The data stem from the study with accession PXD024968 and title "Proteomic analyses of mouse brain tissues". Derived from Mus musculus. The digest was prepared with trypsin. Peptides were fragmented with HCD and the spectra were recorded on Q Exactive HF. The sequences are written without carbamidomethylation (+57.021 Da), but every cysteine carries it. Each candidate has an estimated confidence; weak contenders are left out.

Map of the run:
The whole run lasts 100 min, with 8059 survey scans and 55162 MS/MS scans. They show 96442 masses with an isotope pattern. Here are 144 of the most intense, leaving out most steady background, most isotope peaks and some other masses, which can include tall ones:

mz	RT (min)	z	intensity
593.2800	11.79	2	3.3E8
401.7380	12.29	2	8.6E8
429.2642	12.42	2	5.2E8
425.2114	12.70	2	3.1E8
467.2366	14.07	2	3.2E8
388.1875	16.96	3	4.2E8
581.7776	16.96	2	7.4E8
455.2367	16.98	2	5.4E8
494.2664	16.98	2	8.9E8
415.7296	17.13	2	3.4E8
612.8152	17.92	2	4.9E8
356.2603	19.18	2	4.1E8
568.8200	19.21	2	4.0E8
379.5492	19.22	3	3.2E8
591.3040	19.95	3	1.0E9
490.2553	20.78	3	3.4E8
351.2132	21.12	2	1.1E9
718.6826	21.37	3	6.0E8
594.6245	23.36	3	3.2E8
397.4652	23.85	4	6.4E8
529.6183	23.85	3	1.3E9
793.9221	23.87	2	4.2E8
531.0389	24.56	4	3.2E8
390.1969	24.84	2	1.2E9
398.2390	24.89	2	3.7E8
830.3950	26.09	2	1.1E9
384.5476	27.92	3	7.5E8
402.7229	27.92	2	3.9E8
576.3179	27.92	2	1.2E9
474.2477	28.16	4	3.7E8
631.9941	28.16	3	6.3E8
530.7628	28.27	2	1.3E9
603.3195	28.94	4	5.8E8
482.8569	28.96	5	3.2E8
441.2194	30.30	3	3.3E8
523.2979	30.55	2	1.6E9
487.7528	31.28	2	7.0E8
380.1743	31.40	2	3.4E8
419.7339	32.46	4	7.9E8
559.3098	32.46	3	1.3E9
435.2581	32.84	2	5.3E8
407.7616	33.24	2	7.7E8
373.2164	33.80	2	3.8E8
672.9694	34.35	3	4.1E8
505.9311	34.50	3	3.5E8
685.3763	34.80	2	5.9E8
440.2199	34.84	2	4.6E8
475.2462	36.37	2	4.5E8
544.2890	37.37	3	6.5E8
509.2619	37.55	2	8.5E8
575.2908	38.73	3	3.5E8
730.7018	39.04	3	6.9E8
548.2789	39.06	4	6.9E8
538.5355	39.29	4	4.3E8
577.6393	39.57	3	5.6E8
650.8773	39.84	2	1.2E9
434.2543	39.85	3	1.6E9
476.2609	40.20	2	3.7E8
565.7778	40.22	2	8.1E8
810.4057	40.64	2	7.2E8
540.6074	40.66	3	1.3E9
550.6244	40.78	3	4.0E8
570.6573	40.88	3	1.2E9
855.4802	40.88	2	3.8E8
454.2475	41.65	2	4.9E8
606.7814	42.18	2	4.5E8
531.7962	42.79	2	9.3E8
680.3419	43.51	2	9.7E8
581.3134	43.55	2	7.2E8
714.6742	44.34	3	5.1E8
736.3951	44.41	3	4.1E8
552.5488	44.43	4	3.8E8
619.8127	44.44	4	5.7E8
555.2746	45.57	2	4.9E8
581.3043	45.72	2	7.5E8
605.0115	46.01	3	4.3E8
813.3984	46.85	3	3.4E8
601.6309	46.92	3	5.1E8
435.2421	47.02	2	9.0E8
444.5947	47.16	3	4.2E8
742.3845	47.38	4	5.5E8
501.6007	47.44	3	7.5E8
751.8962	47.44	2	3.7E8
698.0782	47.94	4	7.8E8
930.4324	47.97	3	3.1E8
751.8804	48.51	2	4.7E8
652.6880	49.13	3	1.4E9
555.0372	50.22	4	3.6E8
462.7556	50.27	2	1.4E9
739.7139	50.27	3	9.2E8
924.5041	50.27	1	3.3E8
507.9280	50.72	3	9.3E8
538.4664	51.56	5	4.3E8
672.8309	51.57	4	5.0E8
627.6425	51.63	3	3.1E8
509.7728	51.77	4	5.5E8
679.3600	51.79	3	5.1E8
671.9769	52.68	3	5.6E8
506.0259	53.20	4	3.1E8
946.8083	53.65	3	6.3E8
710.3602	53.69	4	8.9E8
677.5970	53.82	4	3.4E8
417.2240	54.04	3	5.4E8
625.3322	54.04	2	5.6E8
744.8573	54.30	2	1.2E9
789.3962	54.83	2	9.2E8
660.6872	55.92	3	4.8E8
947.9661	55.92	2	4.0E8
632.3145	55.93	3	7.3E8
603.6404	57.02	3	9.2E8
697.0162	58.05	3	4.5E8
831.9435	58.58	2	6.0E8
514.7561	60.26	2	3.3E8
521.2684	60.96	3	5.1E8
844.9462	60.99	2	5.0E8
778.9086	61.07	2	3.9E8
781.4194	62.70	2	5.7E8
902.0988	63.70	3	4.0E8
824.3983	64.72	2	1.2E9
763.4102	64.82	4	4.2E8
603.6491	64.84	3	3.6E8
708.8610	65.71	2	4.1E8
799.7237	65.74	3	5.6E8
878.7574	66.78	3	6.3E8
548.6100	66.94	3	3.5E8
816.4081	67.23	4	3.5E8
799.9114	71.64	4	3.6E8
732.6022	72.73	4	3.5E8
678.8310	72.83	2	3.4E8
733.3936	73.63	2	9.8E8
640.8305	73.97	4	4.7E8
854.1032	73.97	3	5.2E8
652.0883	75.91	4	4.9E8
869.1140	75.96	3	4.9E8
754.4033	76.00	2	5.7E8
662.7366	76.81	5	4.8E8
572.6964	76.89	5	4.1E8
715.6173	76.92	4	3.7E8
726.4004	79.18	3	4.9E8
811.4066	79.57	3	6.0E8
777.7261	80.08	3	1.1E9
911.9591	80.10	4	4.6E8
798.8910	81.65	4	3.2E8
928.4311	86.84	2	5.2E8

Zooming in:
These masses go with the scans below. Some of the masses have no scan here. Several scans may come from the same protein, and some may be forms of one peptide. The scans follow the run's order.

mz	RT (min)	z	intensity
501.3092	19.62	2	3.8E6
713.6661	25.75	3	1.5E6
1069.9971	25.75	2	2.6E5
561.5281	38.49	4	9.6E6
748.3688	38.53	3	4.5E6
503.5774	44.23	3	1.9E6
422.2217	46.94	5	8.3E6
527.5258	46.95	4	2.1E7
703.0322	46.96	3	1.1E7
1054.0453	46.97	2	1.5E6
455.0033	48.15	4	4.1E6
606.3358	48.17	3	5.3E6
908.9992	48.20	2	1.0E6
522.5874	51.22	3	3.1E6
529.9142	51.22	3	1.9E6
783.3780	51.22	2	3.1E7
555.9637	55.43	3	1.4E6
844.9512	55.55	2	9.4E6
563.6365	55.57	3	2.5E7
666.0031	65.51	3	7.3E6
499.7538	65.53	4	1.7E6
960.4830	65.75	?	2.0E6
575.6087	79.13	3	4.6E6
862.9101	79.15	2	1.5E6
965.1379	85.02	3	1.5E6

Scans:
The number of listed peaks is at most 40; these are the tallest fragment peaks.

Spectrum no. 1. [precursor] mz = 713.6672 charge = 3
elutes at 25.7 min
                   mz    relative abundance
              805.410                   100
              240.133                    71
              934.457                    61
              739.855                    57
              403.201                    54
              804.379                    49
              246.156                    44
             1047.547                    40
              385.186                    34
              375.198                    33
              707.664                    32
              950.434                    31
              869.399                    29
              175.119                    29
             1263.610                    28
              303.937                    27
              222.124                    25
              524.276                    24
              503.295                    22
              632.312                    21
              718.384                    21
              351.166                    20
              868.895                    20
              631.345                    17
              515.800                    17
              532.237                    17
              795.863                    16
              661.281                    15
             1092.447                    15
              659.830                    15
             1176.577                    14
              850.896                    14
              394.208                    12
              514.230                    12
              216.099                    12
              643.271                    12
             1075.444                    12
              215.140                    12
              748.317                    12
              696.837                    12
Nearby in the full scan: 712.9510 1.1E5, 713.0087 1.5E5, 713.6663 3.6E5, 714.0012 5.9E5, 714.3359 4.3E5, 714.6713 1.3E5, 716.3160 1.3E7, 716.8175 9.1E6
Sequence: [Gln->pyro-Glu]-QKYEESQSELESSQKEAR (confident, 99%)
From: Myosin-7 (Myh7, Q91Z83) (or a close relative)
Interpreted peaks:
- y1, 175.119
- y2, 246.156
- y3, 375.198
- y4, 503.295
- y5, 631.345
- y6, 718.384
- y7, 805.410
- y8, 934.457
- y9, 1047.547
- y9 2+, 524.276
- y10, 1176.577
- y11, 1263.610
- y11 2+, 632.312
- y13 2+, 739.855
- y14 2+, 804.379
- y15 2+, 868.895
- y16 2+, 950.434
- b2, 240.133
- b3, 403.201
- b4, 532.237
- b5, 661.281
- b6, 748.317
- b9, 1092.447
- y7-H2O 2+, 394.208
- y14-NH3 2+, 795.863
- b2-H2O, 222.124
- b3-H2O, 385.186
- b4-H2O, 514.230
- b5-H2O, 643.271
- precursor-H2O 3+, 707.664
- int(SQ), 216.099
- y15 2+ isotope, 869.399

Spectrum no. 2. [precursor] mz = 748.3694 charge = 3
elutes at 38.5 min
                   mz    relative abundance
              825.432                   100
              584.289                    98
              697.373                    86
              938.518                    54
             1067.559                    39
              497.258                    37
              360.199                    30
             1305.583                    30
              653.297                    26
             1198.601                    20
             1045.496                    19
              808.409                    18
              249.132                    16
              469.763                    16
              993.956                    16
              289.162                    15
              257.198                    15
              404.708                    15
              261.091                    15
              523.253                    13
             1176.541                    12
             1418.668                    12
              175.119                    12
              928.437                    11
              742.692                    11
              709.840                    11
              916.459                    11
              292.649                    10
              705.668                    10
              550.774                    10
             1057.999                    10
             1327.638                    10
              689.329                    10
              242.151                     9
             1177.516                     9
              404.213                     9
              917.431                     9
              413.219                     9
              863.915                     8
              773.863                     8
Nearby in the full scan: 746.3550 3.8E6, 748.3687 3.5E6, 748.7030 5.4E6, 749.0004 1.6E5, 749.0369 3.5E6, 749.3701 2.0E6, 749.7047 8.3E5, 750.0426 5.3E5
Sequence: KKMEGDLNEMEIQLSHANR (confident, 99%)
From: Myosin-7 (Myh7, Q91Z83)
Interpreted peaks:
- y1, 175.119
- y2, 289.162
- y3, 360.199
- y4, 497.258
- y4 2+, 249.132
- y5, 584.289
- y5 2+, 292.649
- y6, 697.373
- y7, 825.432
- y7 2+, 413.219
- y8, 938.518
- y8 2+, 469.763
- y9, 1067.559
- y10, 1198.601
- y11, 1327.638
- y15 2+, 863.915
- y16 2+, 928.437
- y17 2+, 993.956
- y18 2+, 1057.999
- y18 3+, 705.668
- b2, 257.198
- b6, 689.329
- b8, 916.459
- b9, 1045.496
- b9 2+, 523.253
- b10, 1176.541
- b11, 1305.583
- b11 2+, 653.297
- b12, 1418.668
- b12 2+, 709.840
- b13 2+, 773.863
- y7-NH3, 808.409
- y7-H2O 2+, 404.213
- y7-NH3 2+, 404.708
- precursor-NH3 3+, 742.692
- int(IQ), 242.151
- int(ME), 261.091

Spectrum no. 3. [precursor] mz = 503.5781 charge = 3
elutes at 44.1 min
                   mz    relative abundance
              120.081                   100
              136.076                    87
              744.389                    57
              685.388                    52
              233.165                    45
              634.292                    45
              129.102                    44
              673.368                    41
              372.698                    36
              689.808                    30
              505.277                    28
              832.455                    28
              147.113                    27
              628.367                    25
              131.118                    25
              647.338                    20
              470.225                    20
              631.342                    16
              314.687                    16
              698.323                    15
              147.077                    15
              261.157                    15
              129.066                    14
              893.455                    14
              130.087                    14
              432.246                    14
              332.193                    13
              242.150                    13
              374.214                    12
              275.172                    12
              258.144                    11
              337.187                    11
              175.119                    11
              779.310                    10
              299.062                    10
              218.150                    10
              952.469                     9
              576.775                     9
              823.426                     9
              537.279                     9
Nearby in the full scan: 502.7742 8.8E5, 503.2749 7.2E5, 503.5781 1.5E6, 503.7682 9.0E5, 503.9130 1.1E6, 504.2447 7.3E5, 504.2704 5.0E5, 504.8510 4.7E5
Sequence: LQDAEEAVEAVNAK, carrying a sodium ion in place of a proton (+21.982 Da) at an undetermined site (probable, 90%)
From: Myosin-7 (Myh7, Q91Z83) (or a close relative)
Interpreted peaks:
- y1, 147.113
- y2, 218.150
- y3, 332.193
- y6, 631.342
- y9, 952.469
- y11 2+, 576.775
- y12 2+, 634.292
- y13 2+, 698.323
- b2, 242.150
- b7, 779.310
- y1-H2O, 129.102
- y1-NH3, 130.087
- y13-NH3 2+, 689.808

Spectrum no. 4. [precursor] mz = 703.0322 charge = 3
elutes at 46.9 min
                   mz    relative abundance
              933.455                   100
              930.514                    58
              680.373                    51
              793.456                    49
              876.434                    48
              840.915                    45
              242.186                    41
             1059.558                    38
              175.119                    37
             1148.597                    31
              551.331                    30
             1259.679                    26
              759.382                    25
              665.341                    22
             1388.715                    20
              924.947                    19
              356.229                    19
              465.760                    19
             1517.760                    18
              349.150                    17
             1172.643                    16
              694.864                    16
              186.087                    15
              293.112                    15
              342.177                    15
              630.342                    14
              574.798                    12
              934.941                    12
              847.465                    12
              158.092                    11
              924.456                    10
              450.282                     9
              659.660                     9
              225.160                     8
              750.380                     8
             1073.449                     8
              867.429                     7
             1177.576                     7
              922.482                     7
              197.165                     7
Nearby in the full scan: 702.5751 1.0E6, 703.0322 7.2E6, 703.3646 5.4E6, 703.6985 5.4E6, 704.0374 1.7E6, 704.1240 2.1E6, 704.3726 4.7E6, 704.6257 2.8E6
Sequence: LKNAYEESLEHLETFKR (confident, 99%)
From: Myosin-7 (Myh7, Q91Z83) (or a close relative)
Interpreted peaks:
- y1, 175.119
- y3, 450.282
- y4, 551.331
- y5, 680.373
- y6, 793.456
- y7, 930.514
- y7 2+, 465.760
- y8, 1059.558
- y9, 1172.643
- y10, 1259.679
- y10 2+, 630.342
- y11, 1388.715
- y11 2+, 694.864
- y12, 1517.760
- y12 2+, 759.382
- y13 2+, 840.915
- y14 2+, 876.434
- y15 2+, 933.455
- y16 3+, 665.341
- b2, 242.186
- b3, 356.229
- b10, 1177.576
- y1-NH3, 158.092
- y12-H2O 2+, 750.380
- y14-H2O 2+, 867.429
- y15-H2O 2+, 924.456
- y15-NH3 2+, 924.947
- b2-NH3, 225.160
- int(NA), 186.087
- int(YE), 293.112
- int(NAY), 349.150

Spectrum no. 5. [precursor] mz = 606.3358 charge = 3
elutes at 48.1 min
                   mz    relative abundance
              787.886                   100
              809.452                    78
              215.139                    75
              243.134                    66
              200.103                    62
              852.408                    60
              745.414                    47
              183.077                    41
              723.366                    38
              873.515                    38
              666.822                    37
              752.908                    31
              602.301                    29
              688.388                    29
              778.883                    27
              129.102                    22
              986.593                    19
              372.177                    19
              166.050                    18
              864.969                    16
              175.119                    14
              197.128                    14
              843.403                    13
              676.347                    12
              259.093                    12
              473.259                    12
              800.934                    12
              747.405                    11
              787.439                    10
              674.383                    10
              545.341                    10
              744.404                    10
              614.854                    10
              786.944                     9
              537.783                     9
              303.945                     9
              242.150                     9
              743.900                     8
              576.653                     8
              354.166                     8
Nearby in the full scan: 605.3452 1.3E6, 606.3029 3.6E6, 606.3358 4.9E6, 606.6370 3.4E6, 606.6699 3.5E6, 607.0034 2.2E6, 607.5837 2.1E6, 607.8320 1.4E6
Sequence: AQLEFNQIKAEIERK (confident, 99%)
From: Myosin-7 (Myh7, Q91Z83) (or a close relative)
Interpreted peaks:
- y4, 545.341
- y5, 674.383
- y6, 745.414
- y7, 873.515
- y8, 986.593
- y10 2+, 614.854
- y11 2+, 688.388
- y12 2+, 752.908
- y13 2+, 809.452
- b2, 200.103
- y1-H2O, 129.102
- y12-H2O 2+, 743.900
- y13-NH3 2+, 800.934
- y14-NH3 2+, 864.969
- b2-NH3, 183.077
- int(EIE-H2O), 354.166
- int(EIE), 372.177
- y12-H2O 2+ isotope, 744.404

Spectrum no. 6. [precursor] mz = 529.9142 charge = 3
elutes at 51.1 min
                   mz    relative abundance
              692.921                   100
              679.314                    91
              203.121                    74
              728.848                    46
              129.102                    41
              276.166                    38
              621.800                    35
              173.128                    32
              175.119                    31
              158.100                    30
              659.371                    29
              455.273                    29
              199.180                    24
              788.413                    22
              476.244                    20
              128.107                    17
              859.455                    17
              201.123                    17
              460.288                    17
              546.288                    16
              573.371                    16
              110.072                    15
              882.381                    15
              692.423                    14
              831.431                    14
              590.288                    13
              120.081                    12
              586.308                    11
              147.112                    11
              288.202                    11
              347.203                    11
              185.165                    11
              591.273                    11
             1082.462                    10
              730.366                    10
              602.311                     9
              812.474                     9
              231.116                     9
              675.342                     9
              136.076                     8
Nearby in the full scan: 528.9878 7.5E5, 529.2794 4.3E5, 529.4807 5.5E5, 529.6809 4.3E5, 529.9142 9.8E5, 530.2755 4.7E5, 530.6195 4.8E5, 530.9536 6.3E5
Sequence: MVDSLQTSLDAETR, carrying a sodium ion in place of a proton (+21.982 Da) at an undetermined site (possible, 40%); else something else (possible, 60%)
From: Myosin-7 (Myh7, Q91Z83) (or a close relative), if the peptide is right
Interpreted peaks:
- y1, 175.119
- y2, 276.166
- y4, 476.244
- y5, 591.273
- y12 2+, 679.314
- y13 2+, 728.848
- b2, 231.116
- a2, 203.121

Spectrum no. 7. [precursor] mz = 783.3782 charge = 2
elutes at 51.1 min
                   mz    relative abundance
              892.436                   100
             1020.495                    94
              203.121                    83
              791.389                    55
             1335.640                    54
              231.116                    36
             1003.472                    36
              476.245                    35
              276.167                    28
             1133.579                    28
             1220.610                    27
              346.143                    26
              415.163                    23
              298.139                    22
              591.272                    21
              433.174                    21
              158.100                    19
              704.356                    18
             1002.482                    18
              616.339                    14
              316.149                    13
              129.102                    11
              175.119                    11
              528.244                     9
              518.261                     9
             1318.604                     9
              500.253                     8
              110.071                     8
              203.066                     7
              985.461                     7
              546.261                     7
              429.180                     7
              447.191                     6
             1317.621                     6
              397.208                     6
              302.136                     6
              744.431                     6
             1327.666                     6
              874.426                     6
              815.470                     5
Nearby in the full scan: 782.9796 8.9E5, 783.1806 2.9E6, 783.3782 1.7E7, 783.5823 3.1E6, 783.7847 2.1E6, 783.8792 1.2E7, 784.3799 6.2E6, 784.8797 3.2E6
Sequence: MVDSLQTSLDAETR (confident, 99%)
From: Myosin-7 (Myh7, Q91Z83) (or a close relative)
Interpreted peaks:
- y1, 175.119
- y2, 276.167
- y4, 476.245
- y5, 591.272
- y6, 704.356
- y7, 791.389
- y8, 892.436
- y9, 1020.495
- y10, 1133.579
- y11, 1220.610
- y12, 1335.640
- b2, 231.116
- b3, 346.143
- b4, 433.174
- b5, 546.261
- y8-H2O, 874.426
- y9-H2O, 1002.482
- y9-NH3, 1003.472
- y12-H2O, 1317.621
- y12-NH3, 1318.604
- b4-H2O, 415.163
- b5-H2O, 528.244
- a2, 203.121
- a5, 518.261
- int(DS), 203.066
- int(DSL-H2O), 298.139
- int(VDS), 302.136
- int(DSL), 316.149

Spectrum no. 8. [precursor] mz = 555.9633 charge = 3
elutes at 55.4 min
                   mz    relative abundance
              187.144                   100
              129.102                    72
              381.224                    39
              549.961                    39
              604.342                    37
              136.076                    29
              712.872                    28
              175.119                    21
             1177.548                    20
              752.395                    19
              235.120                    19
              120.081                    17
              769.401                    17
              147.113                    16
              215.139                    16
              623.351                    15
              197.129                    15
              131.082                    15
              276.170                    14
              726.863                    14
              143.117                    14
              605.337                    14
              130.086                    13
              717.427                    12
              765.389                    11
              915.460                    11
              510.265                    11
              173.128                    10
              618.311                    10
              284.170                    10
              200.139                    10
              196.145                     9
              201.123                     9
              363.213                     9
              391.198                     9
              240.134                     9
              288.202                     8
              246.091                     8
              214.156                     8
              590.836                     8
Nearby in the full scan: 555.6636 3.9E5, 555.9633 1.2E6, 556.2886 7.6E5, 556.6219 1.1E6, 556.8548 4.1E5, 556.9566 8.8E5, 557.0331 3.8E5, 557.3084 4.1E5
Sequence: QLDEKEALISQLTR with a sodium ion in place of a proton (+21.982 Da); the site is not settled (probable, 90%)
From: Myosin-7 (Myh7, Q91Z83)
Interpreted peaks:
- y1, 175.119
- y2, 276.170
- y5, 604.342
- y6, 717.427
- y10 2+, 590.836
- y12 2+, 712.872
- a2, 214.156
- precursor-H2O 3+, 549.961

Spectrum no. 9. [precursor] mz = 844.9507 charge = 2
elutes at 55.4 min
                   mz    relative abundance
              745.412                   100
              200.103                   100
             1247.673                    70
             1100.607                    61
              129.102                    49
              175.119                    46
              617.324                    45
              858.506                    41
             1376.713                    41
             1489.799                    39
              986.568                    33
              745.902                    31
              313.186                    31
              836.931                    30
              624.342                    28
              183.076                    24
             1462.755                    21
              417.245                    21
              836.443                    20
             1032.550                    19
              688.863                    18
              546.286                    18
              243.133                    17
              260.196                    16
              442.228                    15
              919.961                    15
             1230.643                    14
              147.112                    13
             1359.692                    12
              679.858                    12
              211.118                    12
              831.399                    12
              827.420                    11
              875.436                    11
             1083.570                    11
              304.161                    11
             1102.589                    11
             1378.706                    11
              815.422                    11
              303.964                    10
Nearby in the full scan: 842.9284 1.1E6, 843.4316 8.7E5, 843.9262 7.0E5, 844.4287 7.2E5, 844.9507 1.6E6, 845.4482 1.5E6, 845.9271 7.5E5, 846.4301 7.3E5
Against scan 5, the neutral mass is about 128.10 Da lighter. Recurring here: that scan's b2. Moved by the same mass: that scan's y4 to 417.245 (y3 here), y5 to 546.286 (y4 here), y6 to 617.324 (y5 here), y7 to 745.412 (y6 here), y8 to 858.506 (y7 here).
Sequence: AQLEFNQIKAEIER (confident, 99%)
From: Myosin-7 (Myh7, Q91Z83) (or a close relative)
Interpreted peaks:
- y1, 175.119
- y2, 304.161
- y3, 417.245
- y4, 546.286
- y5, 617.324
- y6, 745.412
- y7, 858.506
- y8, 986.568
- y9, 1100.607
- y10, 1247.673
- y10 2+, 624.342
- y11, 1376.713
- y11 2+, 688.863
- y12, 1489.799
- b2, 200.103
- b3, 313.186
- b4, 442.228
- b7, 831.399
- y9-NH3, 1083.570
- y10-NH3, 1230.643
- y11-NH3, 1359.692
- y11-H2O 2+, 679.858
- b2-NH3, 183.076
- precursor-NH3 2+, 836.443
- int(LE), 243.133

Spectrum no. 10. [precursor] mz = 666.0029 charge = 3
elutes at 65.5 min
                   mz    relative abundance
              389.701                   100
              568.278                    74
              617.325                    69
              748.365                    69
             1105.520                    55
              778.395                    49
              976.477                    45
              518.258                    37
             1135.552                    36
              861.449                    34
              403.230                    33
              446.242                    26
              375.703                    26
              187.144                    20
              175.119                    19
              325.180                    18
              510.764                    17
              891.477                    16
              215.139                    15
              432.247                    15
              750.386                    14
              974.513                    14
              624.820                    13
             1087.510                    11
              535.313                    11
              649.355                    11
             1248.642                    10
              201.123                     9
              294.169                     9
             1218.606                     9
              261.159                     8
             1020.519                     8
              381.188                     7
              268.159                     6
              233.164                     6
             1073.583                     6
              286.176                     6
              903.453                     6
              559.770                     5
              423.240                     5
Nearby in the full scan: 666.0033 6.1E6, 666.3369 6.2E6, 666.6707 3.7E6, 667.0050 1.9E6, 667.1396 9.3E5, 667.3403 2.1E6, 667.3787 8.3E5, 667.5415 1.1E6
Sequence: HRLQNEIEDLMVDVER (confident, 99%)
From: Myosin-7 (Myh7, Q91Z83) (or a close relative)
Interpreted peaks:
- y1, 175.119
- y3, 403.230
- y4, 518.258
- y5, 617.325
- y6, 748.365
- y7, 861.449
- y8, 976.477
- y9, 1105.520
- y10, 1218.606
- b2, 294.169
- b4, 535.313
- b4 2+, 268.159
- b5, 649.355
- b5 2+, 325.180
- b6, 778.395
- b6 2+, 389.701
- b7, 891.477
- b7 2+, 446.242
- b8, 1020.519
- b8 2+, 510.764
- b9, 1135.552
- b9 2+, 568.278
- b10, 1248.642
- b10 2+, 624.820
- y9-H2O, 1087.510
- b6-NH3 2+, 381.188
- b9-NH3 2+, 559.770

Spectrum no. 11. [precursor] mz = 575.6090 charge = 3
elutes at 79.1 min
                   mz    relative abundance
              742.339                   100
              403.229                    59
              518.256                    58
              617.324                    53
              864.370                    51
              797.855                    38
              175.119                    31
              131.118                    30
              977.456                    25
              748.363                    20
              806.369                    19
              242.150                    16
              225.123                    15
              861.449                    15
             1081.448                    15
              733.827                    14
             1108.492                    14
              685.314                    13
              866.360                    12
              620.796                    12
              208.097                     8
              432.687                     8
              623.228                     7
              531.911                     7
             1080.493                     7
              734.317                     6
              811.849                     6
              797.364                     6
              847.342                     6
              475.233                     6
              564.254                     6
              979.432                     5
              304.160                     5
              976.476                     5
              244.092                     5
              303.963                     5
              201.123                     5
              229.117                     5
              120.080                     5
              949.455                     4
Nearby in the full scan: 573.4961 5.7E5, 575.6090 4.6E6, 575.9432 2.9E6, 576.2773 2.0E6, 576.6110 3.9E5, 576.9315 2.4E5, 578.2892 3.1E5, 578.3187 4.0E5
Compared with scan 10, the neutral mass is about 271.18 Da lighter. Recurring here: scan 10's y1, y3, y4, y5, y6, y7 and y8. Shifted by that mass: that scan's b9 to 864.370 (b7 here), b10 to 977.456 (b8 here).
Sequence: LQNEIEDLMVDVER and a sodium ion in place of a proton (+21.982 Da), position not fixed by the fragments (probable, 90%)
From: Myosin-7 (Myh7, Q91Z83) (or a close relative)
Interpreted peaks:
- y1, 175.119
- y2, 304.160
- y3, 403.229
- y4, 518.256
- y5, 617.324
- y6, 748.363
- y7, 861.449
- y8, 976.476
- y9 2+, 564.254
- y10 2+, 620.796
- y11 2+, 685.314
- y12 2+, 742.339
- y13 2+, 806.369
- b2, 242.150
- b7, 864.370
- b8, 977.456
- b9, 1108.492
- y12-NH3 2+, 733.827
- y13-H2O 2+, 797.364
- y13-NH3 2+, 797.855
- b2-NH3, 225.123
- b7-NH3, 847.342
- a8, 949.455
- a9, 1080.493
- int(DL-CO), 201.123
- int(DL), 229.117
- int(NE), 244.092

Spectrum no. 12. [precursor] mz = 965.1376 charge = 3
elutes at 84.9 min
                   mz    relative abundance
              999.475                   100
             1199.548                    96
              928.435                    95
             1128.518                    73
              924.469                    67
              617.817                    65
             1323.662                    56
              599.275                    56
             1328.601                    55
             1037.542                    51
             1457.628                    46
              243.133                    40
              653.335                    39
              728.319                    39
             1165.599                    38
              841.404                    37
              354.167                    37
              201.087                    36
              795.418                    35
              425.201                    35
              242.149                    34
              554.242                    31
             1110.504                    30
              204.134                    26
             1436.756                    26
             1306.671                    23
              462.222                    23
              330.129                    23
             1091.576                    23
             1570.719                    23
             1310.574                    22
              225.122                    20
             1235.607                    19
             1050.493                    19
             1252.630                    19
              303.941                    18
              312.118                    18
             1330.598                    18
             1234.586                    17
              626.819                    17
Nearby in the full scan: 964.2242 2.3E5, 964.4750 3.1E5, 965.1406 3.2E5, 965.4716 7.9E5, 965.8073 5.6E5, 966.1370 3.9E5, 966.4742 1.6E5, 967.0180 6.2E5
Sequence: [Gln->pyro-Glu]-QLEAEKLELQSALEEAEASLEHEEGK (confident, 99%)
From: Myosin-7 (Myh7, Q91Z83)
Interpreted peaks:
- y2, 204.134
- y4, 462.222
- y5, 599.275
- y6, 728.319
- y7, 841.404
- y8, 928.435
- y9, 999.475
- y10, 1128.518
- y11, 1199.548
- y12, 1328.601
- y13, 1457.628
- y14, 1570.719
- b2, 225.122
- b3, 354.167
- b4, 425.201
- b5, 554.242
- b7, 795.418
- b8, 924.469
- b9, 1037.542
- b10, 1165.599
- b11, 1252.630
- b11 2+, 626.819
- b12, 1323.662
- b13, 1436.756
- y10-H2O, 1110.504
- y12-H2O, 1310.574
- b11-NH3, 1235.607
- b11-H2O 2+, 617.817
- b12-NH3, 1306.671
- b12-H2O 2+, 653.335
- int(EA), 201.087
- int(LQ), 242.149
- int(LE), 243.133
- int(EAE-H2O), 312.118
- int(EAE), 330.129

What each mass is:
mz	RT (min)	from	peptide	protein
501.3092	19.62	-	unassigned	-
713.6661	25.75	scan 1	[Gln->pyro-Glu]-QKYEESQSELESSQKEAR	Myh7 (or a close relative)
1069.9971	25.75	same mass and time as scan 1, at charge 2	[Gln->pyro-Glu]-QKYEESQSELESSQKEAR	Myh7 (or a close relative)
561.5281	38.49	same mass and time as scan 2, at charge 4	KKMEGDLNEMEIQLSHANR	Myh7
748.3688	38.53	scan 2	KKMEGDLNEMEIQLSHANR	Myh7
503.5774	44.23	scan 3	LQDAEEAVEAVNAK, carrying a sodium ion in place of a proton (+21.982 Da) at an undetermined site	Myh7 (or a close relative)
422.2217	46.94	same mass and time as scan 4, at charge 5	LKNAYEESLEHLETFKR	Myh7 (or a close relative)
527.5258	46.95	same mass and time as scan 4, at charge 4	LKNAYEESLEHLETFKR	Myh7 (or a close relative)
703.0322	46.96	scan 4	LKNAYEESLEHLETFKR	Myh7 (or a close relative)
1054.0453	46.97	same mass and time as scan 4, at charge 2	LKNAYEESLEHLETFKR	Myh7 (or a close relative)
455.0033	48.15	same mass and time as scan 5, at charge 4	AQLEFNQIKAEIERK	Myh7 (or a close relative)
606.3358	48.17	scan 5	AQLEFNQIKAEIERK	Myh7 (or a close relative)
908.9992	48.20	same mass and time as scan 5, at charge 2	AQLEFNQIKAEIERK	Myh7 (or a close relative)
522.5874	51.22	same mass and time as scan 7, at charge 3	MVDSLQTSLDAETR	Myh7 (or a close relative)
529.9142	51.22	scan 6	MVDSLQTSLDAETR with a sodium ion in place of a proton (+21.982 Da) (unlocalised) (only a guess)	Myh7 (or a close relative), if the peptide is right
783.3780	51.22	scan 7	MVDSLQTSLDAETR	Myh7 (or a close relative)
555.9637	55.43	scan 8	QLDEKEALISQLTR with a sodium ion in place of a proton (+21.982 Da) (unlocalised)	Myh7
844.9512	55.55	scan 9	AQLEFNQIKAEIER	Myh7 (or a close relative)
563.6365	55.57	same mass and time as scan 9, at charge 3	AQLEFNQIKAEIER	Myh7 (or a close relative)
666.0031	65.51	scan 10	HRLQNEIEDLMVDVER	Myh7 (or a close relative)
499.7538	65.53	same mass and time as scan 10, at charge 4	HRLQNEIEDLMVDVER	Myh7 (or a close relative)
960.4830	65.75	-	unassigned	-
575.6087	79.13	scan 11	LQNEIEDLMVDVER + a sodium ion in place of a proton (+21.982 Da) (site open)	Myh7 (or a close relative)
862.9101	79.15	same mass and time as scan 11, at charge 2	LQNEIEDLMVDVER with a sodium ion in place of a proton (+21.982 Da); the site is not settled	Myh7 (or a close relative)
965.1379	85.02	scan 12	[Gln->pyro-Glu]-QLEAEKLELQSALEEAEASLEHEEGK	Myh7

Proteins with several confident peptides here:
- Scans 1, 2, 3, 4, 5, 7, 8, 9, 10, 11 and 12: 11 peptides of Myosin-7 (Myh7, Q91Z83). These scans cover residues 1290-1303, 1397-1410, 1419-1434, 1458-1475, 1484-1500, 1532-1557, 1561-1575, 1593-1606 and 1616-1634 of its 1935 residues. 8 of the peptides could also come from a close relative. Scan 6 may belong here too.